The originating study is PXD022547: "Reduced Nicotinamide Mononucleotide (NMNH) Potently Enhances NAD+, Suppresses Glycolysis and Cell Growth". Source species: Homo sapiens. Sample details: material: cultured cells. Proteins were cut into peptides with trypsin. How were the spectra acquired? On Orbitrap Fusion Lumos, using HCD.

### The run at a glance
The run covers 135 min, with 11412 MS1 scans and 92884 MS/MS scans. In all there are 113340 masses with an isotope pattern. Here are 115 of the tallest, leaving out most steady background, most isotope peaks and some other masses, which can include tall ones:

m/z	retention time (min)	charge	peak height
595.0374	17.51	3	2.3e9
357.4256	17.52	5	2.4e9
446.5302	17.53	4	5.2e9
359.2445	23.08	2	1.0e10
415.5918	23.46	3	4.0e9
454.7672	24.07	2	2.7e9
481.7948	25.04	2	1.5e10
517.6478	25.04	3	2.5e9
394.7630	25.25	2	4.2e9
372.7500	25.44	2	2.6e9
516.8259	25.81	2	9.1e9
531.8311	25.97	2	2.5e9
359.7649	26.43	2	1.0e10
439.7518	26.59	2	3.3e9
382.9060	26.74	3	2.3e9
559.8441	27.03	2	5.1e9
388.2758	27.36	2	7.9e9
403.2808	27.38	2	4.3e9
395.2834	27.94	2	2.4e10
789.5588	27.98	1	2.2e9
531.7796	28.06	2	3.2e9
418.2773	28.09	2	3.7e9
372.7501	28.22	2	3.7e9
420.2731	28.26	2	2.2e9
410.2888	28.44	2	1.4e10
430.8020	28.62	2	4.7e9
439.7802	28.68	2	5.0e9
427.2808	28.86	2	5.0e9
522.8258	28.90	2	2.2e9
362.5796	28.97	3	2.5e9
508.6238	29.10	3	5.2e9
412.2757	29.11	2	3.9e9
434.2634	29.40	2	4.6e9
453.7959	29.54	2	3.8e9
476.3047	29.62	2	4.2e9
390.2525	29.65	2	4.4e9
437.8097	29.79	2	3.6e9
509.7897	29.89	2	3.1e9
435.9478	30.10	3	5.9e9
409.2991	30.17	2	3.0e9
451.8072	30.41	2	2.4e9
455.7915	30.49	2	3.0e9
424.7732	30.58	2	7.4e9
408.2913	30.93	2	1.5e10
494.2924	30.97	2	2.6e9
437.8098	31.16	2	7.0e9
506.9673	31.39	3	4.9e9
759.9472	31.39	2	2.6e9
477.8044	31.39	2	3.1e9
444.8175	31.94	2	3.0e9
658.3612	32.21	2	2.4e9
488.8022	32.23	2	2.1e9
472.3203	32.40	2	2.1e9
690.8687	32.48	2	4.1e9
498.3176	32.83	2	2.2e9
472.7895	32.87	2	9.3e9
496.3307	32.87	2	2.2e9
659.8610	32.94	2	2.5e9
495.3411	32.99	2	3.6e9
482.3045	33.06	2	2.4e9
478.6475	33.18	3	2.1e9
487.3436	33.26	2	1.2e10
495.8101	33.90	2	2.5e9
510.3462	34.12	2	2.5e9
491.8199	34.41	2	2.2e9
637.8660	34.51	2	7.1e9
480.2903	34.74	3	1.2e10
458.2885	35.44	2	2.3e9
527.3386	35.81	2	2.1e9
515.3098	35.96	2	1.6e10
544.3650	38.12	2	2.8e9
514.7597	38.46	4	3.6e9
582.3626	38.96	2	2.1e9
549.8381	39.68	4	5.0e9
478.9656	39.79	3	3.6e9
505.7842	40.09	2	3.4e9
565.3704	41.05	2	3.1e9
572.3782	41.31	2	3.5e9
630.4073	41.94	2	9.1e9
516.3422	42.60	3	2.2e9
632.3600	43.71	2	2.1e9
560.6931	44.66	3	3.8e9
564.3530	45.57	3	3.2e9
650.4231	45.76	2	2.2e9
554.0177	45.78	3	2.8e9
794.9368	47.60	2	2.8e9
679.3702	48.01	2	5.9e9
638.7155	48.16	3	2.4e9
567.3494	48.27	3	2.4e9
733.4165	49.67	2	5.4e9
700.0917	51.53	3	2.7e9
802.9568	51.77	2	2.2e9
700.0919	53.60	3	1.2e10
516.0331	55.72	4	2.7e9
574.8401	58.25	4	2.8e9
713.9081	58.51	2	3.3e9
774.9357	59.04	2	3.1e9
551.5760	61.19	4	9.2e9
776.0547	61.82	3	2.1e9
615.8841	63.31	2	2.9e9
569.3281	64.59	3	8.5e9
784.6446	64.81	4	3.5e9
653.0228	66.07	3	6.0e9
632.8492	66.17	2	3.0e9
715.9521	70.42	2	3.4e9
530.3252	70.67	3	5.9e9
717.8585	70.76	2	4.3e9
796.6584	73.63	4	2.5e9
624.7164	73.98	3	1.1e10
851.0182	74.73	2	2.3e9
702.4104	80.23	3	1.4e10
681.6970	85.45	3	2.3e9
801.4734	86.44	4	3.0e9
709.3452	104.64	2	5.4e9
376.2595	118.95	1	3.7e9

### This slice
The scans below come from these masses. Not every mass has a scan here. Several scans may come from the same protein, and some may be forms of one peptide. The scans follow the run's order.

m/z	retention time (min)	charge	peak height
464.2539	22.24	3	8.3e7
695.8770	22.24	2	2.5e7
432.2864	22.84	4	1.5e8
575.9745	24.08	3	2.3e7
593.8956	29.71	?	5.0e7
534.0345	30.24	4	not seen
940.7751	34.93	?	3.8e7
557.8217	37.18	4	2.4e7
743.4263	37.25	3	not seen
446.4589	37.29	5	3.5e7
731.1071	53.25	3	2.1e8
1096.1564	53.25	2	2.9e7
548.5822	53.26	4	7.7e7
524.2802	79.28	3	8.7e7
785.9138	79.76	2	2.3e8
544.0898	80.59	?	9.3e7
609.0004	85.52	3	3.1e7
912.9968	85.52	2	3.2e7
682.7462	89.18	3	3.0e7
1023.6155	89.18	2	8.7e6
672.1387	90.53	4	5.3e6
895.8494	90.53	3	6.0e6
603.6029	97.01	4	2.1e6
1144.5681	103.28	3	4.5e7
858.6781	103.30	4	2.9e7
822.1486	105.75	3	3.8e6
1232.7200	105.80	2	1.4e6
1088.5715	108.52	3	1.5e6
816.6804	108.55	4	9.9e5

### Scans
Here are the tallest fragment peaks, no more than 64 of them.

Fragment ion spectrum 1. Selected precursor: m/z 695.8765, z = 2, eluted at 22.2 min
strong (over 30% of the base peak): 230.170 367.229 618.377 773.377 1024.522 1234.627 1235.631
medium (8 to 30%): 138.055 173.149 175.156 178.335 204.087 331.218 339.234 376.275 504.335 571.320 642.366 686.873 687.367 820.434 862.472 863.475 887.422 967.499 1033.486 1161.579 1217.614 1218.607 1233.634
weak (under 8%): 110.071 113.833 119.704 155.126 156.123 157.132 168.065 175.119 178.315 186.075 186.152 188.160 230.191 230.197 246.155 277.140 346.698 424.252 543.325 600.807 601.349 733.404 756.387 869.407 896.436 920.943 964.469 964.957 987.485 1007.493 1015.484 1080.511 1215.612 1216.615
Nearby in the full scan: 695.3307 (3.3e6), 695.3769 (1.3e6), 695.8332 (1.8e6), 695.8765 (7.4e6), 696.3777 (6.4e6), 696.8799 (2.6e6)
Proposed sequence: [TMT6plex]-HGFSDNQK[TMT6plex]
Probability correct: 99%
From: PEST proteolytic signal-containing nuclear protein (PCNP, Q8WW12)
Interpreted peaks:
m/z 376.275: y1
m/z 504.335: y2
m/z 618.377: y3
m/z 733.404: y4
m/z 820.434: y5
m/z 967.499: y6
m/z 1024.522: y7
m/z 367.229: b1
m/z 424.252: b2
m/z 571.320: b3
m/z 773.377: b5
m/z 887.422: b6
m/z 1015.484: b7
m/z 601.349: y3-NH3
m/z 1007.493: y7-NH3
m/z 869.407: b6-H2O
m/z 339.234: a1
m/z 543.325: a3
m/z 987.485: a7
m/z 686.873: parent-H2O++
m/z 687.367: parent-NH3++
m/z 110.071: immonium H
m/z 230.170: cleaved tag

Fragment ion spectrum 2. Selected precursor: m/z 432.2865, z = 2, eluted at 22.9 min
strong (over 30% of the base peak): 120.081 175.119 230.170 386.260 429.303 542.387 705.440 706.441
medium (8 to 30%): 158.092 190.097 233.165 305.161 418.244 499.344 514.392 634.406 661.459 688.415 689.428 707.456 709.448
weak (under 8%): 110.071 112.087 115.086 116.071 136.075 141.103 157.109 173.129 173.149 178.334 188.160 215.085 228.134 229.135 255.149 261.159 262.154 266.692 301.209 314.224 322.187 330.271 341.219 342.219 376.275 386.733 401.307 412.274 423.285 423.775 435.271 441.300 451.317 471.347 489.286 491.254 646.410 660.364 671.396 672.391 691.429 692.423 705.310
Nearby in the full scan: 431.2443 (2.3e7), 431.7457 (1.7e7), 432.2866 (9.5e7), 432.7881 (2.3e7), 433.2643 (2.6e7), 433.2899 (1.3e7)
Proposed sequence: none found

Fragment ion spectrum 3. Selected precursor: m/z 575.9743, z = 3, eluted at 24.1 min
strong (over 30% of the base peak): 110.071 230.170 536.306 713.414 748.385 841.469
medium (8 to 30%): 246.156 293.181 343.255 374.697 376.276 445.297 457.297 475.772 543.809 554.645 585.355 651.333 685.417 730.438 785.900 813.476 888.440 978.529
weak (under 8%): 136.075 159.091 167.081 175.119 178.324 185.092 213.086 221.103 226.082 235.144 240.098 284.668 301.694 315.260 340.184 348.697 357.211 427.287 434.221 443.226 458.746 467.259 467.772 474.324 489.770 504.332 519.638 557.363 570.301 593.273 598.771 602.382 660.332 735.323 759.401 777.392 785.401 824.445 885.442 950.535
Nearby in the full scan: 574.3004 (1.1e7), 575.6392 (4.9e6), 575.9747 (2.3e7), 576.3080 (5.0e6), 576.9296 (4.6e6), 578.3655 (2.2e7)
Proposed sequence: [TMT6plex]-LNQQQHPDC[Carbamidomethyl]K[TMT6plex]
Probability correct: 99%
From: 28S rRNA (uridine-N(3))-methyltransferase (SPOUT1, Q5T280)
Interpreted peaks:
m/z 376.276: y1
m/z 536.306: y2
m/z 651.333: y3
m/z 748.385: y4
m/z 374.697: y4++
m/z 885.442: y5
m/z 443.226: y5++
m/z 343.255: b1
m/z 457.297: b2
m/z 585.355: b3
m/z 713.414: b4
m/z 841.469: b5
m/z 978.529: b6
m/z 489.770: b6++
m/z 434.221: y5-H2O++
m/z 824.445: b5-NH3
m/z 315.260: a1
m/z 557.363: a3
m/z 685.417: a4
m/z 813.476: a5
m/z 950.535: a6
m/z 570.301: parent-NH3+++
m/z 185.092: int(PD-CO)
m/z 213.086: int(PD)
m/z 110.071: immonium H
m/z 230.170: cleaved tag

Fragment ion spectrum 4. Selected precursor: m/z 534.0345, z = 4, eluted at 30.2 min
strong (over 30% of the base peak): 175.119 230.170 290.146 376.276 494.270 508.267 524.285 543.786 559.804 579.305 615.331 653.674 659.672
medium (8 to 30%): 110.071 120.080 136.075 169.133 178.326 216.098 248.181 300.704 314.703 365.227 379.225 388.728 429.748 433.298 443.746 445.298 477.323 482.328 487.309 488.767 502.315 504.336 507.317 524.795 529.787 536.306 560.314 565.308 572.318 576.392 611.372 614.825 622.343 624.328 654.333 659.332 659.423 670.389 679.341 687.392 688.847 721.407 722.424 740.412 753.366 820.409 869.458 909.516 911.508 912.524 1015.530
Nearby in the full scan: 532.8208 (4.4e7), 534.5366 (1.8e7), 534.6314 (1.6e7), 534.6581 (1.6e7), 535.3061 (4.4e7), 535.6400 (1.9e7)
Proposed sequence: [TMT6plex]-RLEEEEAAAEK[TMT6plex]EDR
Probability correct: 99%
From: 28S rRNA (uridine-N(3))-methyltransferase (SPOUT1, Q5T280)
Interpreted peaks:
m/z 175.119: y1
m/z 290.146: y2
m/z 388.728: y4++
m/z 488.767: y6++
m/z 524.285: y7++
m/z 559.804: y8++
m/z 624.328: y9++
m/z 688.847: y10++
m/z 753.366: y11++
m/z 314.703: b3++
m/z 379.225: b4++
m/z 443.746: b5++
m/z 1015.530: b6
m/z 508.267: b6++
m/z 543.786: b7++
m/z 579.305: b8++
m/z 614.825: b9++
m/z 679.341: b10++
m/z 572.318: b11+++
m/z 615.331: b12+++
m/z 653.674: b13+++
m/z 482.328: b2-NH3
m/z 611.372: b3-NH3
m/z 740.412: b4-NH3
m/z 869.458: b5-NH3
m/z 487.309: int(EK[TMT6plex])
m/z 687.392: int(AEK[TMT6plex]E)
m/z 230.170: cleaved tag

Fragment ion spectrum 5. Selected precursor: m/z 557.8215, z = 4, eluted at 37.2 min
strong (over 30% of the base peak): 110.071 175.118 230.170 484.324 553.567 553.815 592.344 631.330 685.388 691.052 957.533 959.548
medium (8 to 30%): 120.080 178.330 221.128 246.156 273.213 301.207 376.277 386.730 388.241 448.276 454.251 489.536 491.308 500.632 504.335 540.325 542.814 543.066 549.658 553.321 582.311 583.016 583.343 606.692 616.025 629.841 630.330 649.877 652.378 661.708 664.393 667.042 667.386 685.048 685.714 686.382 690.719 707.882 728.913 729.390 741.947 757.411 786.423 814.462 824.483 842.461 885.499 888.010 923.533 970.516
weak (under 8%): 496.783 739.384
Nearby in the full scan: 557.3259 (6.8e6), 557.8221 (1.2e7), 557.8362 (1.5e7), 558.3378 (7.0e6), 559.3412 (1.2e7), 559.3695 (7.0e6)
Proposed sequence: [TMT6plex]-ASLRDEK[TMT6plex]GALFQAHAR
Probability correct: 99%
From: Acyl-coenzyme A thioesterase 1 (ACOT1, Q86TX2) (or a close relative)
Interpreted peaks:
m/z 175.118: y1
m/z 246.156: y2
m/z 454.251: y4
m/z 582.311: y5
m/z 842.461: y7
m/z 970.516: y9
m/z 664.393: y10++
m/z 728.913: y11++
m/z 786.423: y12++
m/z 301.207: b1
m/z 388.241: b2
m/z 386.730: b5++
m/z 500.632: b10+++
m/z 549.658: b11+++
m/z 888.010: b12++
m/z 592.344: b12+++
m/z 923.533: b13++
m/z 616.025: b13+++
m/z 661.708: b14+++
m/z 685.388: b15+++
m/z 649.877: b8-NH3++
m/z 741.947: b10-NH3++
m/z 273.213: a1
m/z 553.321: parent-H2O++++
m/z 553.567: parent-NH3++++
m/z 110.071: immonium H
m/z 120.080: immonium F
m/z 230.170: cleaved tag
m/z 553.815: parent-NH3++++ M+1

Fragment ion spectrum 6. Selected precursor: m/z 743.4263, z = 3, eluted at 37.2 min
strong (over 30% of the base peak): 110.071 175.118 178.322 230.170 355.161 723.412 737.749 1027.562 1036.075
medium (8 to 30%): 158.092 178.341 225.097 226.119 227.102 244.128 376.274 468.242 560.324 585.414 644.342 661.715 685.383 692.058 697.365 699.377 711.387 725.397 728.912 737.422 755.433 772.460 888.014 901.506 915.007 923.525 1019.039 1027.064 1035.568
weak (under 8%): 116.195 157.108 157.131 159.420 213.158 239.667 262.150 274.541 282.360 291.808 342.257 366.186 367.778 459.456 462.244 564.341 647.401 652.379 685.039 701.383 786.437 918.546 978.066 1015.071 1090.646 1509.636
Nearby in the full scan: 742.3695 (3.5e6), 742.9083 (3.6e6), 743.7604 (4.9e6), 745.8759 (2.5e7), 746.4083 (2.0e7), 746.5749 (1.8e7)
Same neutral mass as scan 5, in a different charge state and at about the same time. Shared peaks include that scan's b12++, b13++, y1, y11++ and y12++.
Proposed sequence: [TMT6plex]-ASLRDEK[TMT6plex]GALFQAHAR
Probability correct: 90%
From: Acyl-coenzyme A thioesterase 1 (ACOT1, Q86TX2) (or a close relative)
Interpreted peaks:
m/z 175.118: y1
m/z 728.912: y11++
m/z 786.437: y12++
m/z 772.460: b5
m/z 901.506: b6
m/z 888.014: b12++
m/z 923.525: b13++
m/z 1027.562: b15++
m/z 157.108: y1-H2O
m/z 158.092: y1-NH3
m/z 366.186: y3-NH3
m/z 755.433: b5-NH3
m/z 685.383: b9-NH3++
m/z 915.007: b13-NH3++
m/z 737.422: parent-H2O+++
m/z 737.749: parent-NH3+++
m/z 110.071: immonium H
m/z 230.170: cleaved tag

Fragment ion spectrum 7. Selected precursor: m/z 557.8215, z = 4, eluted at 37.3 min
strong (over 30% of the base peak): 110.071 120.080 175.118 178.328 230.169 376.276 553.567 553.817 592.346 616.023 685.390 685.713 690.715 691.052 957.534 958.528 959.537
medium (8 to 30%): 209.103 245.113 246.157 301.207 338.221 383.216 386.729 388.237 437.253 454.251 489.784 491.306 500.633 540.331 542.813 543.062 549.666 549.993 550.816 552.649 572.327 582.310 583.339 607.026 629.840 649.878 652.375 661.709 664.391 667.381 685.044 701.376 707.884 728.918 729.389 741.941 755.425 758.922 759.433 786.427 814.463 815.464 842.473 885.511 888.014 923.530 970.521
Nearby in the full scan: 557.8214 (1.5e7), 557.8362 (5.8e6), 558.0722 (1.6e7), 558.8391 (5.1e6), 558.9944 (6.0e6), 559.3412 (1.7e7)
Same precursor as scan 5 and at about the same time. The peaks in common include that scan's y2, y4, y5, y7, y9, y10++, y11++ and y12++.
Proposed sequence: [TMT6plex]-ASLRDEK[TMT6plex]GALFQAHAR
Probability correct: 99%
From: Acyl-coenzyme A thioesterase 1 (ACOT1, Q86TX2) (or a close relative)
Interpreted peaks:
m/z 175.118: y1
m/z 246.157: y2
m/z 383.216: y3
m/z 454.251: y4
m/z 582.310: y5
m/z 729.389: y6
m/z 842.473: y7
m/z 970.521: y9
m/z 664.391: y10++
m/z 728.918: y11++
m/z 786.427: y12++
m/z 301.207: b1
m/z 388.237: b2
m/z 386.729: b5++
m/z 500.633: b10+++
m/z 549.666: b11+++
m/z 888.014: b12++
m/z 592.346: b12+++
m/z 923.530: b13++
m/z 616.023: b13+++
m/z 661.709: b14+++
m/z 685.390: b15+++
m/z 755.425: b5-NH3
m/z 649.878: b8-NH3++
m/z 741.941: b10-NH3++
m/z 815.464: b11-NH3++
m/z 553.567: parent-NH3++++
m/z 209.103: int(AH)
m/z 110.071: immonium H
m/z 120.080: immonium F
m/z 230.169: cleaved tag
m/z 553.817: parent-NH3++++ M+1

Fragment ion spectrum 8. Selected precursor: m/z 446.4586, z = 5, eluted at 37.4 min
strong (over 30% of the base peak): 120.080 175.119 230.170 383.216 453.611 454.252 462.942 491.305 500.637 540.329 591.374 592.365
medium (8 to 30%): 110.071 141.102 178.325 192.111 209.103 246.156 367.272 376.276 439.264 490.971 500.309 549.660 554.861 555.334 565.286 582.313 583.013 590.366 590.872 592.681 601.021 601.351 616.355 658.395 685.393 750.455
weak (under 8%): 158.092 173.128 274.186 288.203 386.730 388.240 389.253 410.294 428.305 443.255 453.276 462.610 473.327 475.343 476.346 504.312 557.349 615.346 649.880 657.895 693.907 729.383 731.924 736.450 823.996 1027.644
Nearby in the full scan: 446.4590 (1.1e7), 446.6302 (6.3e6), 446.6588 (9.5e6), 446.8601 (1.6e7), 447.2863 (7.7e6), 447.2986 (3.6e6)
Same neutral mass as scan 5, in a different charge state and at about the same time. Recurring here: that scan's b5++, b10+++, b11+++, b15+++, y1, y2, y4 and y5.
Proposed sequence: [TMT6plex]-ASLRDEK[TMT6plex]GALFQAHAR
Probability correct: 99%
From: Acyl-coenzyme A thioesterase 1 (ACOT1, Q86TX2) (or a close relative)
Interpreted peaks:
m/z 175.119: y1
m/z 246.156: y2
m/z 383.216: y3
m/z 192.111: y3++
m/z 454.252: y4
m/z 582.313: y5
m/z 729.383: y6
m/z 388.240: b2
m/z 386.730: b5++
m/z 658.395: b8++
m/z 439.264: b8+++
m/z 693.907: b9++
m/z 462.942: b9+++
m/z 750.455: b10++
m/z 500.637: b10+++
m/z 823.996: b11++
m/z 549.660: b11+++
m/z 685.393: b15+++
m/z 158.092: y1-NH3
m/z 565.286: y5-NH3
m/z 649.880: b8-NH3++
m/z 473.327: a3
m/z 209.103: int(AH)
m/z 110.071: immonium H
m/z 120.080: immonium F
m/z 230.170: cleaved tag

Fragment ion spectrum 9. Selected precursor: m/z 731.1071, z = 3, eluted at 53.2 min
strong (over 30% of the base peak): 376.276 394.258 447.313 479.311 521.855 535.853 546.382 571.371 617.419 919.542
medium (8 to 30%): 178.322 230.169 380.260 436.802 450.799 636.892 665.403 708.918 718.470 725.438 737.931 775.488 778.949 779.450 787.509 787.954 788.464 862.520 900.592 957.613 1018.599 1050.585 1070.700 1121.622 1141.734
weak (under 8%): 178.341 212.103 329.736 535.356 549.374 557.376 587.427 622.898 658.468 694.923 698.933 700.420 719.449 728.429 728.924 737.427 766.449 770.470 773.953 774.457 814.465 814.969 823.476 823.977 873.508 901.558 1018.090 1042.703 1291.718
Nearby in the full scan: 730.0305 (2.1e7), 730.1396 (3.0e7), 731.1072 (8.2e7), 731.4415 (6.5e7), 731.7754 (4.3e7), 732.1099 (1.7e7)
Proposed sequence: [TMT6plex]-K[TMT6plex]AEIGIAMGSGTAVAK[TMT6plex]
Probability correct: 99%
From: Sarcoplasmic/endoplasmic reticulum calcium ATPase 2 (ATP2A2, P16615) (or a close relative)
Interpreted peaks:
m/z 376.276: y1
m/z 447.313: y2
m/z 546.382: y3
m/z 617.419: y4
m/z 718.470: y5
m/z 775.488: y6
m/z 862.520: y7
m/z 919.542: y8
m/z 1050.585: y9
m/z 1121.622: y10
m/z 1291.718: y12
m/z 587.427: b1
m/z 658.468: b2
m/z 329.736: b2++
m/z 787.509: b3
m/z 394.258: b3++
m/z 900.592: b4
m/z 450.799: b4++
m/z 957.613: b5
m/z 479.311: b5++
m/z 1070.700: b6
m/z 535.853: b6++
m/z 1141.734: b7
m/z 571.371: b7++
m/z 636.892: b8++
m/z 665.403: b9++
m/z 708.918: b10++
m/z 737.427: b11++
m/z 787.954: b12++
m/z 823.476: b13++
m/z 728.429: b11-H2O++
m/z 778.949: b12-H2O++
m/z 814.465: b13-H2O++
m/z 1042.703: a6
m/z 725.438: parent-NH3+++
m/z 230.169: cleaved tag
m/z 728.924: b11-H2O++ M+1
m/z 737.931: b11++ M+1
m/z 779.450: b12-H2O++ M+1
m/z 814.969: b13-H2O++ M+1
m/z 823.977: b13++ M+1

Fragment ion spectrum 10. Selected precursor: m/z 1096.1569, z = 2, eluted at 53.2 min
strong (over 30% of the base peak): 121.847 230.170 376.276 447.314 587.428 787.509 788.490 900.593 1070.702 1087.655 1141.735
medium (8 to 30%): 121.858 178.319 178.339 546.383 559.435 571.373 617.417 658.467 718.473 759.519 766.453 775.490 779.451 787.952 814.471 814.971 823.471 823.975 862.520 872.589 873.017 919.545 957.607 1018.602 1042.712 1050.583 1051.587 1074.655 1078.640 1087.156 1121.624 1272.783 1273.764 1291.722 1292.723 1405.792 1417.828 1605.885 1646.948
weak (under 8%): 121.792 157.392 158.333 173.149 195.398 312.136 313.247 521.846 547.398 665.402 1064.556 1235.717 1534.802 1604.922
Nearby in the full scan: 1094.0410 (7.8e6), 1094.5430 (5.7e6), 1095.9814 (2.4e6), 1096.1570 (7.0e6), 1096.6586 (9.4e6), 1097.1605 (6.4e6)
Same neutral mass as scan 9, at another charge and at about the same time. Shared peaks include scan 9's y4, y5, y6, y7, y8, y9, y10 and y12.
Proposed sequence: [TMT6plex]-K[TMT6plex]AEIGIAMGSGTAVAK[TMT6plex]
Probability correct: 99%
From: Sarcoplasmic/endoplasmic reticulum calcium ATPase 2 (ATP2A2, P16615) (or a close relative)
Interpreted peaks:
m/z 376.276: y1
m/z 447.314: y2
m/z 546.383: y3
m/z 617.417: y4
m/z 718.473: y5
m/z 775.490: y6
m/z 862.520: y7
m/z 919.545: y8
m/z 1050.583: y9
m/z 1121.624: y10
m/z 1291.722: y12
m/z 587.428: b1
m/z 658.467: b2
m/z 787.509: b3
m/z 900.593: b4
m/z 957.607: b5
m/z 1070.702: b6
m/z 1141.735: b7
m/z 1272.783: b8
m/z 665.402: b9++
m/z 787.952: b12++
m/z 823.471: b13++
m/z 873.017: b14++
m/z 814.471: b13-H2O++
m/z 559.435: a1
m/z 759.519: a3
m/z 1087.156: parent-H2O++
m/z 1087.655: parent-NH3++
m/z 230.170: cleaved tag
m/z 814.971: b13-H2O++ M+1
m/z 1051.587: y9 M+1
m/z 1292.723: y12 M+1

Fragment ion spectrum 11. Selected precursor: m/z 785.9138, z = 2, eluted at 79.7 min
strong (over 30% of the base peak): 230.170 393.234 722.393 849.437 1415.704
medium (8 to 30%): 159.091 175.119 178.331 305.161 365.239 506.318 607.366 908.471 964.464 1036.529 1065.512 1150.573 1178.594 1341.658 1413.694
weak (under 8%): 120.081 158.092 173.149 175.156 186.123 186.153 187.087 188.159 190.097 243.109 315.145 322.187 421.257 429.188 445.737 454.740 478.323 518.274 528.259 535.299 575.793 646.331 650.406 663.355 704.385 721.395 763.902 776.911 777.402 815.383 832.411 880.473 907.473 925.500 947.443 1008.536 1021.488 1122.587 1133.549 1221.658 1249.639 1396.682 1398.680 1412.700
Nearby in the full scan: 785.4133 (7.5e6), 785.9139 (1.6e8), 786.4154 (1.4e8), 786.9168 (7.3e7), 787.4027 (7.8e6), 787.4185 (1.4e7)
Proposed sequence: [TMT6plex]-YITDWQNVFR
Probability correct: 99%
From: Programmed cell death protein 6 (PDCD6, O75340)
Interpreted peaks:
m/z 175.119: y1
m/z 322.187: y2
m/z 421.257: y3
m/z 535.299: y4
m/z 663.355: y5
m/z 849.437: y6
m/z 964.464: y7
m/z 1065.512: y8
m/z 1178.594: y9
m/z 393.234: b1
m/z 506.318: b2
m/z 607.366: b3
m/z 722.393: b4
m/z 908.471: b5
m/z 1036.529: b6
m/z 1150.573: b7
m/z 1249.639: b8
m/z 158.092: y1-NH3
m/z 305.161: y2-NH3
m/z 518.274: y4-NH3
m/z 646.331: y5-NH3
m/z 832.411: y6-NH3
m/z 947.443: y7-NH3
m/z 704.385: b4-H2O
m/z 1133.549: b7-NH3
m/z 365.239: a1
m/z 478.323: a2
m/z 880.473: a5
m/z 1008.536: a6
m/z 776.911: parent-H2O++
m/z 777.402: parent-NH3++
m/z 243.109: int(QN)
m/z 315.145: int(WQ)
m/z 429.188: int(WQN)
m/z 528.259: int(WQNV)
m/z 120.081: immonium F
m/z 159.091: immonium W
m/z 230.170: cleaved tag

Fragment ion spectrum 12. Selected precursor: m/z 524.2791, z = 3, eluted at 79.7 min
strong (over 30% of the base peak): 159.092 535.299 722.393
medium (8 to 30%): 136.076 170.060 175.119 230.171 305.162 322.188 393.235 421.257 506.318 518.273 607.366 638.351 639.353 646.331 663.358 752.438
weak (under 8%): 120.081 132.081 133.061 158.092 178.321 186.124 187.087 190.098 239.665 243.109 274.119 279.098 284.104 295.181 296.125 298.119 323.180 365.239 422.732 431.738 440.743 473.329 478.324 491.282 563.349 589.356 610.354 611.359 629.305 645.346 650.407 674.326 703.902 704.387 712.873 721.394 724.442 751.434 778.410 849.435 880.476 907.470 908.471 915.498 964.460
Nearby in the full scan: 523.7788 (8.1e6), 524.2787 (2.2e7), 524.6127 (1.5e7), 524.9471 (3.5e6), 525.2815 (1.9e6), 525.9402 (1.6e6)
Same neutral mass as scan 11, at another charge and at about the same time. The peaks in common include that scan's b5, y1, y2, y3, y4, y5, y6 and y7.
Proposed sequence: [TMT6plex]-YITDWQNVFR
Probability correct: 99%
From: Programmed cell death protein 6 (PDCD6, O75340)
Interpreted peaks:
m/z 175.119: y1
m/z 322.188: y2
m/z 421.257: y3
m/z 535.299: y4
m/z 663.358: y5
m/z 849.435: y6
m/z 964.460: y7
m/z 393.235: b1
m/z 506.318: b2
m/z 607.366: b3
m/z 722.393: b4
m/z 908.471: b5
m/z 158.092: y1-NH3
m/z 305.162: y2-NH3
m/z 646.331: y5-NH3
m/z 589.356: b3-H2O
m/z 704.387: b4-H2O
m/z 365.239: a1
m/z 478.324: a2
m/z 880.476: a5
m/z 518.273: parent-H2O+++
m/z 243.109: int(QN)
m/z 120.081: immonium F
m/z 136.076: immonium Y
m/z 159.092: immonium W
m/z 230.171: cleaved tag

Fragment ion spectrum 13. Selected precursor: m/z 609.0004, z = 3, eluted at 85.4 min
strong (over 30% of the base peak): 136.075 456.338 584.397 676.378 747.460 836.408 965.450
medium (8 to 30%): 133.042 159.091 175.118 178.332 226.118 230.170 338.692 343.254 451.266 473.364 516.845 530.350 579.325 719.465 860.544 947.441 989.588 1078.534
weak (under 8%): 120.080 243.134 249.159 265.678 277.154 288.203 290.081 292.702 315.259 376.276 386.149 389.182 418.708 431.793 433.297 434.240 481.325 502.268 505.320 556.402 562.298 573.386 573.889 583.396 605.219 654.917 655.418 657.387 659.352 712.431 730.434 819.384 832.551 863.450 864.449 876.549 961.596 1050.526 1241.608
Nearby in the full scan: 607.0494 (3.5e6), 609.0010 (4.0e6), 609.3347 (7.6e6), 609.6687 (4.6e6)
Proposed sequence: [TMT6plex]-ILQYLEC[Carbamidomethyl]PQYLR
Probability correct: 99%
From: 28S rRNA (uridine-N(3))-methyltransferase (SPOUT1, Q5T280)
Interpreted peaks:
m/z 175.118: y1
m/z 288.203: y2
m/z 451.266: y3
m/z 579.325: y4
m/z 676.378: y5
m/z 338.692: y5++
m/z 836.408: y6
m/z 418.708: y6++
m/z 965.450: y7
m/z 1078.534: y8
m/z 1241.608: y9
m/z 343.254: b1
m/z 456.338: b2
m/z 584.397: b3
m/z 747.460: b4
m/z 860.544: b5
m/z 989.588: b6
m/z 434.240: y3-NH3
m/z 562.298: y4-NH3
m/z 659.352: y5-NH3
m/z 819.384: y6-NH3
m/z 947.441: y7-H2O
m/z 730.434: b4-NH3
m/z 315.259: a1
m/z 556.402: a3
m/z 719.465: a4
m/z 832.551: a5
m/z 961.596: a6
m/z 226.118: int(PQ)
m/z 243.134: int(LE)
m/z 249.159: int(YL-CO)
m/z 277.154: int(YL)
m/z 290.081: int(EC[Carbamidomethyl])
m/z 386.149: int(C[Carbamidomethyl]PQ)
m/z 389.182: int(PQY)
m/z 502.268: int(PQYL)
m/z 133.042: immonium C(cam)
m/z 136.075: immonium Y
m/z 230.170: cleaved tag

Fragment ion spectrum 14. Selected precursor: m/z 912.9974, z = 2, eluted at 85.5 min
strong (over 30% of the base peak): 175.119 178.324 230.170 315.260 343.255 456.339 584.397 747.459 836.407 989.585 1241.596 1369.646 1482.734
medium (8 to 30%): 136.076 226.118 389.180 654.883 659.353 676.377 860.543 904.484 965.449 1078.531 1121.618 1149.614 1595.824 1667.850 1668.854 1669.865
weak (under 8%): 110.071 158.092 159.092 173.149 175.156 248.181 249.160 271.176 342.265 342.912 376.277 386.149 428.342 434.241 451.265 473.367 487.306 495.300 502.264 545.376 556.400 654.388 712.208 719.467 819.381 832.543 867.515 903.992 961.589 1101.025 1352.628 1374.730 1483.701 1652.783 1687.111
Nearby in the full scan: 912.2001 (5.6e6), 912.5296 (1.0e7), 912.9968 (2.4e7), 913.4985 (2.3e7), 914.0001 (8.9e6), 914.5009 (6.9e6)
The same neutral mass as scan 13, in a different charge state and at about the same time. Recurring here: scan 13's b6, y1, y3, y5, y6, y7, y8 and y9.
Proposed sequence: [TMT6plex]-ILQYLEC[Carbamidomethyl]PQYLR
Probability correct: 99%
From: 28S rRNA (uridine-N(3))-methyltransferase (SPOUT1, Q5T280)
Interpreted peaks:
m/z 175.119: y1
m/z 451.265: y3
m/z 676.377: y5
m/z 836.407: y6
m/z 965.449: y7
m/z 1078.531: y8
m/z 1241.596: y9
m/z 1369.646: y10
m/z 1482.734: y11
m/z 343.255: b1
m/z 456.339: b2
m/z 584.397: b3
m/z 747.459: b4
m/z 860.543: b5
m/z 989.585: b6
m/z 1149.614: b7
m/z 1374.730: b9
m/z 158.092: y1-NH3
m/z 271.176: y2-NH3
m/z 434.241: y3-NH3
m/z 659.353: y5-NH3
m/z 819.381: y6-NH3
m/z 1352.628: y10-NH3
m/z 315.260: a1
m/z 428.342: a2
m/z 556.400: a3
m/z 719.467: a4
m/z 832.543: a5
m/z 961.589: a6
m/z 1121.618: a7
m/z 903.992: parent-H2O++
m/z 904.484: parent-NH3++
m/z 226.118: int(PQ)
m/z 386.149: int(C[Carbamidomethyl]PQ)
m/z 389.180: int(PQY)
m/z 502.264: int(PQYL)
m/z 136.076: immonium Y
m/z 230.170: cleaved tag

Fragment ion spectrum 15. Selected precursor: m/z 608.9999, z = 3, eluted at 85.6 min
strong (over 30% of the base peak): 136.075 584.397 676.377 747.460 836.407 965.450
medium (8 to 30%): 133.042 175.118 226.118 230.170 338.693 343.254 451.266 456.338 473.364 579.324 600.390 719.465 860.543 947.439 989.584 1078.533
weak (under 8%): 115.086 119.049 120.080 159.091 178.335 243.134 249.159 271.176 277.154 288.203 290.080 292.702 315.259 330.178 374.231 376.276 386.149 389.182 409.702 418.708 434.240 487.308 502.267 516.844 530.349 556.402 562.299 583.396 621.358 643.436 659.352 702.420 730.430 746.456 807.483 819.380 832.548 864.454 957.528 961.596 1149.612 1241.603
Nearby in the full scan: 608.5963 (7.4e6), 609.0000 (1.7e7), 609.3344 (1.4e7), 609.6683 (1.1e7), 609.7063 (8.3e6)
The same precursor as scan 13 and at about the same time. The peaks in common include that scan's y4, y5, y5++, y6, y6++, y7, y8 and y9.
Proposed sequence: [TMT6plex]-ILQYLEC[Carbamidomethyl]PQYLR
Probability correct: 99%
From: 28S rRNA (uridine-N(3))-methyltransferase (SPOUT1, Q5T280)
Interpreted peaks:
m/z 175.118: y1
m/z 288.203: y2
m/z 451.266: y3
m/z 579.324: y4
m/z 676.377: y5
m/z 338.693: y5++
m/z 836.407: y6
m/z 418.708: y6++
m/z 965.450: y7
m/z 1078.533: y8
m/z 1241.603: y9
m/z 343.254: b1
m/z 456.338: b2
m/z 584.397: b3
m/z 747.460: b4
m/z 860.543: b5
m/z 989.584: b6
m/z 1149.612: b7
m/z 271.176: y2-NH3
m/z 434.240: y3-NH3
m/z 562.299: y4-NH3
m/z 659.352: y5-NH3
m/z 330.178: y5-NH3++
m/z 819.380: y6-NH3
m/z 947.439: y7-H2O
m/z 730.430: b4-NH3
m/z 315.259: a1
m/z 556.402: a3
m/z 719.465: a4
m/z 832.548: a5
m/z 961.596: a6
m/z 226.118: int(PQ)
m/z 243.134: int(LE)
m/z 249.159: int(YL-CO)
m/z 277.154: int(YL)
m/z 290.080: int(EC[Carbamidomethyl])
m/z 386.149: int(C[Carbamidomethyl]PQ)
m/z 389.182: int(PQY)
m/z 502.267: int(PQYL)
m/z 133.042: immonium C(cam)
m/z 136.075: immonium Y
m/z 230.170: cleaved tag

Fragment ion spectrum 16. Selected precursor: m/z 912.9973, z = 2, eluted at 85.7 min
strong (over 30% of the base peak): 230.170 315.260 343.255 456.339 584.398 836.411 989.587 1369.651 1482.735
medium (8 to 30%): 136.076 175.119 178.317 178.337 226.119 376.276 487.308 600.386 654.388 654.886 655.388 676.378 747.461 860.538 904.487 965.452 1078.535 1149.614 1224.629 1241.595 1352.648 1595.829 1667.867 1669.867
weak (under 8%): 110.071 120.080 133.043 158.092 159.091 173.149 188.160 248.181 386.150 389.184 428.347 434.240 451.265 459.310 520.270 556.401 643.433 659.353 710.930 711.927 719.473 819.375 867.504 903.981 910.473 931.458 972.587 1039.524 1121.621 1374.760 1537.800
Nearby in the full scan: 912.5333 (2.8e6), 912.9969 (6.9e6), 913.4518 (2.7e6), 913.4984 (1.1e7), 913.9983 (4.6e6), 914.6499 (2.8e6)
The same precursor as scan 14 and at about the same time. The peaks in common include that scan's y3, y5, y6, y7, y8, y9, y10 and y11.
Proposed sequence: [TMT6plex]-ILQYLEC[Carbamidomethyl]PQYLR
Probability correct: 99%
From: 28S rRNA (uridine-N(3))-methyltransferase (SPOUT1, Q5T280)
Interpreted peaks:
m/z 175.119: y1
m/z 451.265: y3
m/z 676.378: y5
m/z 836.411: y6
m/z 965.452: y7
m/z 1078.535: y8
m/z 1241.595: y9
m/z 1369.651: y10
m/z 1482.735: y11
m/z 343.255: b1
m/z 456.339: b2
m/z 584.398: b3
m/z 747.461: b4
m/z 860.538: b5
m/z 989.587: b6
m/z 1149.614: b7
m/z 1537.800: b10
m/z 158.092: y1-NH3
m/z 434.240: y3-NH3
m/z 659.353: y5-NH3
m/z 819.375: y6-NH3
m/z 1352.648: y10-NH3
m/z 315.260: a1
m/z 428.347: a2
m/z 556.401: a3
m/z 1121.621: a7
m/z 903.981: parent-H2O++
m/z 904.487: parent-NH3++
m/z 226.119: int(PQ)
m/z 386.150: int(C[Carbamidomethyl]PQ)
m/z 389.184: int(PQY)
m/z 133.043: immonium C(cam)
m/z 136.076: immonium Y
m/z 230.170: cleaved tag

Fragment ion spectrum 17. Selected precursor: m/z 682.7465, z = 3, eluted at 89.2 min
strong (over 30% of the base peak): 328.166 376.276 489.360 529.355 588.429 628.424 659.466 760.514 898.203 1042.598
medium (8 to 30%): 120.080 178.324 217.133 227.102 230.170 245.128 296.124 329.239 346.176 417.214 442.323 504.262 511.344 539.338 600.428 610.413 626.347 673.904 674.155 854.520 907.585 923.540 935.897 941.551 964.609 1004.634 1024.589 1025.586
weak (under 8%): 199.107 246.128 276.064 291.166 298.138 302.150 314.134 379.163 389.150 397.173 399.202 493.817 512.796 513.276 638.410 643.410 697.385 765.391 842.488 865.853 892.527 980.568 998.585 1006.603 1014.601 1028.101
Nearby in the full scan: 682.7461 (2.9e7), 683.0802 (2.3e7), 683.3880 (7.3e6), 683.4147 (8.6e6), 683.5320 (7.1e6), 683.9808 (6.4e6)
Proposed sequence: [TMT6plex]-VLSVPESTPFTAVLK[TMT6plex]
Probability correct: 99%
From: Ubiquitin-fold modifier 1 (UFM1, P61960)
Interpreted peaks:
m/z 376.276: y1
m/z 489.360: y2
m/z 588.429: y3
m/z 659.466: y4
m/z 760.514: y5
m/z 907.585: y6
m/z 1004.634: y7
m/z 329.239: b1
m/z 442.323: b2
m/z 529.355: b3
m/z 628.424: b4
m/z 854.520: b6
m/z 941.551: b7
m/z 1042.598: b8
m/z 493.817: y7-H2O++
m/z 511.344: b3-H2O
m/z 610.413: b4-H2O
m/z 923.540: b7-H2O
m/z 1024.589: b8-H2O
m/z 600.428: a4
m/z 1014.601: a8
m/z 199.107: int(TP)
m/z 217.133: int(PF-CO)
m/z 227.102: int(PE)
m/z 245.128: int(PF)
m/z 296.124: int(PES-H2O)
m/z 314.134: int(PES)
m/z 328.166: int(TPF-H2O)
m/z 346.176: int(TPF)
m/z 417.214: int(PFTA)
m/z 120.080: immonium F
m/z 230.170: cleaved tag
m/z 1025.586: b8-H2O M+1

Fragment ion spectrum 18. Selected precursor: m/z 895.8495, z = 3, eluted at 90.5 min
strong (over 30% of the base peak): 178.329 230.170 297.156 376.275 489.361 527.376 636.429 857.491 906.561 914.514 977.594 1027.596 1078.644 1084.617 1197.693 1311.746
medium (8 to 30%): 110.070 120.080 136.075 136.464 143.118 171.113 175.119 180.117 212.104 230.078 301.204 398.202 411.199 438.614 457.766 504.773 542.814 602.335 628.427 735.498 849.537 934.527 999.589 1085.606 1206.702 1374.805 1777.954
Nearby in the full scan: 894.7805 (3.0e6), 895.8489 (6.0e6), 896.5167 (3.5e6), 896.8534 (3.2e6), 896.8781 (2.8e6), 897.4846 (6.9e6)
Proposed sequence: [TMT6plex]-AIITNDGIGINPAQTAGNVFLK[TMT6plex]
Probability correct: 99%
From: Ubiquitin-fold modifier 1 (UFM1, P61960)
Interpreted peaks:
m/z 376.275: y1
m/z 489.361: y2
m/z 636.429: y3
m/z 735.498: y4
m/z 849.537: y5
m/z 906.561: y6
m/z 977.594: y7
m/z 1078.644: y8
m/z 1206.702: y9
m/z 1374.805: y11
m/z 301.204: b1
m/z 527.376: b3
m/z 628.427: b4
m/z 857.491: b6
m/z 914.514: b7
m/z 1027.596: b8
m/z 1084.617: b9
m/z 1197.693: b10
m/z 1311.746: b11
m/z 143.118: int(GI-CO)
m/z 171.113: int(GI)
m/z 212.104: int(NP)
m/z 230.078: int(ND)
m/z 297.156: int(PAQ)
m/z 398.202: int(PAQT)
m/z 411.199: int(NPAQ)
m/z 120.080: immonium F
m/z 230.170: cleaved tag

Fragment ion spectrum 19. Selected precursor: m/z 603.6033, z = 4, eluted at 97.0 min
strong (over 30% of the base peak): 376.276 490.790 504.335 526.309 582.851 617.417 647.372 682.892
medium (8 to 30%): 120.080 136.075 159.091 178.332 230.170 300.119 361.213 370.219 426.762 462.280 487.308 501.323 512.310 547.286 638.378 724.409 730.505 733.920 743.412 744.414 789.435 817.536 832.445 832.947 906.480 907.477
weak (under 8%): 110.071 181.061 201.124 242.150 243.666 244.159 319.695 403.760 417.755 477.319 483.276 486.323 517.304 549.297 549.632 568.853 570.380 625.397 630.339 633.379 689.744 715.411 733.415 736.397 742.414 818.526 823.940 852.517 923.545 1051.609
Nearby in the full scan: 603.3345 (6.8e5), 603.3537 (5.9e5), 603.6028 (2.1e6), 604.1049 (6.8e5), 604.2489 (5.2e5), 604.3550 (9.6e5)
Proposed sequence: [TMT6plex]-SALHTIAGALEATESLLQK[TMT6plex]
Probability correct: 99%
From: FIGNL1-interacting regulator of recombination and mitosis (FIRRM, Q9NSG2)
Interpreted peaks:
m/z 376.276: y1
m/z 504.335: y2
m/z 617.417: y3
m/z 730.505: y4
m/z 817.536: y5
m/z 501.323: b3
m/z 638.378: b4
m/z 319.695: b4++
m/z 370.219: b5++
m/z 852.517: b6
m/z 426.762: b6++
m/z 923.545: b7
m/z 462.280: b7++
m/z 490.790: b8++
m/z 1051.609: b9
m/z 526.309: b9++
m/z 582.851: b10++
m/z 647.372: b11++
m/z 682.892: b12++
m/z 733.415: b13++
m/z 486.323: y2-H2O
m/z 487.308: y2-NH3
m/z 244.159: y2-NH3++
m/z 361.213: b5-H2O++
m/z 417.755: b6-H2O++
m/z 517.304: b9-H2O++
m/z 724.409: b13-H2O++
m/z 832.445: b15-H2O++
m/z 201.124: int(SL)
m/z 242.150: int(LQ)
m/z 110.071: immonium H
m/z 230.170: cleaved tag
m/z 733.920: b13++ M+1
m/z 832.947: b15-H2O++ M+1

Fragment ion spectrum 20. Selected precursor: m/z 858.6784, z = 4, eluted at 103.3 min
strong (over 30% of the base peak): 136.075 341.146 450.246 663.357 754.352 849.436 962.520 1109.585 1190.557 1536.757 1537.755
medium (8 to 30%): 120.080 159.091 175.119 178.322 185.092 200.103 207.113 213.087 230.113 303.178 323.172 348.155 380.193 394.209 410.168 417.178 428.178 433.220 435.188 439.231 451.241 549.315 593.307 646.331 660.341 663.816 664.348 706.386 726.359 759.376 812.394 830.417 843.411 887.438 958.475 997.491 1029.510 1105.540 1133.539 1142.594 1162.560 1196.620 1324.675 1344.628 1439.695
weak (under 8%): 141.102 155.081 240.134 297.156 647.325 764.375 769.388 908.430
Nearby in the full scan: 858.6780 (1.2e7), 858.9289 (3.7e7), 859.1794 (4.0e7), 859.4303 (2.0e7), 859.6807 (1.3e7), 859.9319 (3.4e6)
Proposed sequence: [Acetyl]-AAYSYRPGPGAGPGPAAGAALPDQSFLWNVFQR
Probability correct: 99%
From: Programmed cell death protein 6 (PDCD6, O75340)
Interpreted peaks:
m/z 175.119: y1
m/z 303.178: y2
m/z 450.246: y3
m/z 549.315: y4
m/z 663.357: y5
m/z 849.436: y6
m/z 962.520: y7
m/z 1109.585: y8
m/z 1196.620: y9
m/z 1324.675: y10
m/z 1439.695: y11
m/z 1536.757: y12
m/z 830.417: y32++++
m/z 185.092: b2
m/z 348.155: b3
m/z 435.188: b4
m/z 754.352: b6
m/z 908.430: b8
m/z 1133.539: b11
m/z 1190.557: b12
m/z 1344.628: b14
m/z 433.220: y3-NH3
m/z 646.331: y5-NH3
m/z 417.178: b4-H2O
m/z 663.816: b14-H2O++
m/z 726.359: a6
m/z 1105.540: a11
m/z 1162.560: a12
m/z 155.081: int(PG)
m/z 200.103: int(AAG)
m/z 213.087: int(PD)
m/z 240.134: int(PAA)
m/z 297.156: int(GPAA)
m/z 323.172: int(PGPA)
m/z 341.146: int(PDQ)
m/z 380.193: int(PGPGA)
m/z 394.209: int(PGPAA)
m/z 428.178: int(PDQS)
m/z 439.231: int(PAAGAA)
m/z 120.080: immonium F
m/z 136.075: immonium Y
m/z 159.091: immonium W
m/z 1537.755: y12 M+1

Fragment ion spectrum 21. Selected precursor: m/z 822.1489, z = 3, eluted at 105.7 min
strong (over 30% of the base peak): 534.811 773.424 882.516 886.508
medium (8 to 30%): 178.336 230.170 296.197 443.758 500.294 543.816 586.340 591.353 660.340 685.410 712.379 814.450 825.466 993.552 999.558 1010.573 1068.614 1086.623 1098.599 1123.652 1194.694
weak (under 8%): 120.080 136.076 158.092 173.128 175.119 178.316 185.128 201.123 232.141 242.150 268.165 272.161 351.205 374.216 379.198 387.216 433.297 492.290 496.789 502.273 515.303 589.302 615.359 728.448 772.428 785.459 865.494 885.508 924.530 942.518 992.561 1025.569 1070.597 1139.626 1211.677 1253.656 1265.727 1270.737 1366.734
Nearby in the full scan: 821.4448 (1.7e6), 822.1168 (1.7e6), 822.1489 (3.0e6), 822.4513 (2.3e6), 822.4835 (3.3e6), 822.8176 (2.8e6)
Proposed sequence: [TMT6plex]-TEEAILISLAALQPGLIQAGAR
Probability correct: 99%
From: 28S rRNA (uridine-N(3))-methyltransferase (SPOUT1, Q5T280)
Interpreted peaks:
m/z 175.119: y1
m/z 374.216: y4
m/z 502.273: y5
m/z 615.359: y6
m/z 728.448: y7
m/z 785.459: y8
m/z 882.516: y9
m/z 1010.573: y10
m/z 1123.652: y11
m/z 1194.694: y12
m/z 1265.727: y13
m/z 589.302: b3
m/z 660.340: b4
m/z 773.424: b5
m/z 886.508: b6
m/z 1086.623: b8
m/z 1270.737: b10
m/z 158.092: y1-NH3
m/z 865.494: y9-NH3
m/z 993.552: y10-NH3
m/z 1068.614: b8-H2O
m/z 173.128: int(IS-CO)
m/z 185.128: int(AI)
m/z 201.123: int(IS)
m/z 242.150: int(LQ)
m/z 268.165: int(PGL)
m/z 272.161: int(SLA)
m/z 230.170: cleaved tag
Another precursor seems to contribute: [TMT6plex]-LGDAVEQGVINNTVLGYFIGR (3+, m/z 822.12): y2 232.141, y4 492.290, b3 515.303, b4 586.340, b5 685.410, y6 712.379, b6 814.450, y7 825.466, y8 924.530, b9 1098.599, y10 1139.626, b10 1211.677, y11 1253.656

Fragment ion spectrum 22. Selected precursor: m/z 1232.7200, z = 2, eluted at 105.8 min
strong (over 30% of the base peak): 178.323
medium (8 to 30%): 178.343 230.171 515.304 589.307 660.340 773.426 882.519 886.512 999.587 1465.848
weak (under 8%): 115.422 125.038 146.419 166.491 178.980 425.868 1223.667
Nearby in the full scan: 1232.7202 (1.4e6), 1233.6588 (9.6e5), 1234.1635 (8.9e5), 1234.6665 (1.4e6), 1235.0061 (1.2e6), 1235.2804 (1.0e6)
The same neutral mass as scan 21, in a different charge state and at about the same time. Recurring here: scan 21's b3, b4, b5, b6 and y9.
Proposed sequence: [TMT6plex]-TEEAILISLAALQPGLIQAGAR
Probability correct: 90%
From: 28S rRNA (uridine-N(3))-methyltransferase (SPOUT1, Q5T280)
Interpreted peaks:
m/z 882.519: y9
m/z 1465.848: y15
m/z 589.307: b3
m/z 660.340: b4
m/z 773.426: b5
m/z 886.512: b6
m/z 999.587: b7
m/z 230.171: cleaved tag

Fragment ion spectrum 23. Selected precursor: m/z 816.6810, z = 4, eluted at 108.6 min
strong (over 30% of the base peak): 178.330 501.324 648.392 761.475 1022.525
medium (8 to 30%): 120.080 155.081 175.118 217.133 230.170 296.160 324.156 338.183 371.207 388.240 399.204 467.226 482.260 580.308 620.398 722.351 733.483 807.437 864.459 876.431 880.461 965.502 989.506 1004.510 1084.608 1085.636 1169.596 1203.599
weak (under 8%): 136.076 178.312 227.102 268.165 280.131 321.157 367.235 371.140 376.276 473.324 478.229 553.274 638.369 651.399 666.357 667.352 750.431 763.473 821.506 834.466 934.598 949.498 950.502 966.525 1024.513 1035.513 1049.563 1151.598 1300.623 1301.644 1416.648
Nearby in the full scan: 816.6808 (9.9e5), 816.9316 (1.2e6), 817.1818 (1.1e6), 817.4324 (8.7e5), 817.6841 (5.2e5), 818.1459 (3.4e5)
Proposed sequence: [TMT6plex]-GTLFLPPEPGPFPGIVDMFGTGGGLLEYR
Probability correct: 99%
From: Acyl-coenzyme A thioesterase 1 (ACOT1, Q86TX2) (or a close relative)
Interpreted peaks:
m/z 175.118: y1
m/z 338.183: y2
m/z 467.226: y3
m/z 580.308: y4
m/z 807.437: y7
m/z 864.459: y8
m/z 965.502: y9
m/z 1022.525: y10
m/z 1169.596: y11
m/z 1203.599: y23++
m/z 388.240: b2
m/z 501.324: b3
m/z 648.392: b4
m/z 761.475: b5
m/z 321.157: y2-NH3
m/z 1004.510: y10-H2O
m/z 473.324: a3
m/z 620.398: a4
m/z 733.483: a5
m/z 155.081: int(PG)
m/z 227.102: int(PE)
m/z 268.165: int(PGI)
m/z 324.156: int(PPE)
m/z 367.235: int(PGIV)
m/z 399.204: int(PGPF)
m/z 478.229: int(PPEPG)
m/z 482.260: int(PGIVD)
m/z 553.274: int(PGPFPG)
m/z 120.080: immonium F
m/z 136.076: immonium Y
m/z 230.170: cleaved tag

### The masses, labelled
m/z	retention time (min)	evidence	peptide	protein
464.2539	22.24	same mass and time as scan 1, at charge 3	[TMT6plex]-HGFSDNQK[TMT6plex]	PCNP
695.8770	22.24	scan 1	[TMT6plex]-HGFSDNQK[TMT6plex]	PCNP
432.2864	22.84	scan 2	unknown	-
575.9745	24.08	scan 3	[TMT6plex]-LNQQQHPDC[Carbamidomethyl]K[TMT6plex]	SPOUT1
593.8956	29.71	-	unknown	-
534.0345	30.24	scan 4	[TMT6plex]-RLEEEEAAAEK[TMT6plex]EDR	SPOUT1
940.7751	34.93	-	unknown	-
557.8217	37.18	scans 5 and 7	[TMT6plex]-ASLRDEK[TMT6plex]GALFQAHAR	ACOT1 (or a close relative)
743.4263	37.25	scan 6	[TMT6plex]-ASLRDEK[TMT6plex]GALFQAHAR	ACOT1 (or a close relative)
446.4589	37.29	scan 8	[TMT6plex]-ASLRDEK[TMT6plex]GALFQAHAR	ACOT1 (or a close relative)
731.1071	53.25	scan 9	[TMT6plex]-K[TMT6plex]AEIGIAMGSGTAVAK[TMT6plex]	ATP2A2 (or a close relative)
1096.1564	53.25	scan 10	[TMT6plex]-K[TMT6plex]AEIGIAMGSGTAVAK[TMT6plex]	ATP2A2 (or a close relative)
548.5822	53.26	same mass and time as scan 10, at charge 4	[TMT6plex]-K[TMT6plex]AEIGIAMGSGTAVAK[TMT6plex]	ATP2A2 (or a close relative)
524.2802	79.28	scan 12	[TMT6plex]-YITDWQNVFR	PDCD6
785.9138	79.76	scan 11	[TMT6plex]-YITDWQNVFR	PDCD6
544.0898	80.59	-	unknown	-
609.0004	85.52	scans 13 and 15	[TMT6plex]-ILQYLEC[Carbamidomethyl]PQYLR	SPOUT1
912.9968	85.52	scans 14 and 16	[TMT6plex]-ILQYLEC[Carbamidomethyl]PQYLR	SPOUT1
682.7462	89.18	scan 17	[TMT6plex]-VLSVPESTPFTAVLK[TMT6plex]	UFM1
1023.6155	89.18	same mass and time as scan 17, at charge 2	[TMT6plex]-VLSVPESTPFTAVLK[TMT6plex]	UFM1
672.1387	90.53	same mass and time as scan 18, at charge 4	[TMT6plex]-AIITNDGIGINPAQTAGNVFLK[TMT6plex]	UFM1
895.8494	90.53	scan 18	[TMT6plex]-AIITNDGIGINPAQTAGNVFLK[TMT6plex]	UFM1
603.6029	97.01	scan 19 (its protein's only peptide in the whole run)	[TMT6plex]-SALHTIAGALEATESLLQK[TMT6plex]	FIRRM (rests on one peptide)
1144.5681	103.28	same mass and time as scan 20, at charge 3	[Acetyl]-AAYSYRPGPGAGPGPAAGAALPDQSFLWNVFQR	PDCD6
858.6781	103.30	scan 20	[Acetyl]-AAYSYRPGPGAGPGPAAGAALPDQSFLWNVFQR	PDCD6
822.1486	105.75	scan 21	[TMT6plex]-TEEAILISLAALQPGLIQAGAR	SPOUT1
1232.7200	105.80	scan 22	[TMT6plex]-TEEAILISLAALQPGLIQAGAR	SPOUT1
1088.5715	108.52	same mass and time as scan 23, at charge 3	[TMT6plex]-GTLFLPPEPGPFPGIVDMFGTGGGLLEYR	ACOT1 (or a close relative)
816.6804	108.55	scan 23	[TMT6plex]-GTLFLPPEPGPFPGIVDMFGTGGGLLEYR	ACOT1 (or a close relative)

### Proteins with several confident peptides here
- Scans 3, 4, 13, 14, 15, 16, 21 and 22: 4 peptides of 28S rRNA (uridine-N(3))-methyltransferase (SPOUT1, Q5T280). These scans cover residues 56-69, 145-156, 231-240 and 353-374 of its 376 residues.
- Scans 5, 6, 7, 8 and 23: 2 peptides of Acyl-coenzyme A thioesterase 1 (ACOT1, Q86TX2). These scans cover residues 36-51 and 146-174 of its 421 residues. Each could also come from a close relative.
- Scans 11, 12 and 20: 2 peptides of Programmed cell death protein 6 (PDCD6, O75340). These scans cover residues 2-34 and 91-100 of its 191 residues.
- Scans 17 and 18: 2 peptides of Ubiquitin-fold modifier 1 (UFM1, P61960). These scans cover residues 20-34 and 48-69 of its 85 residues.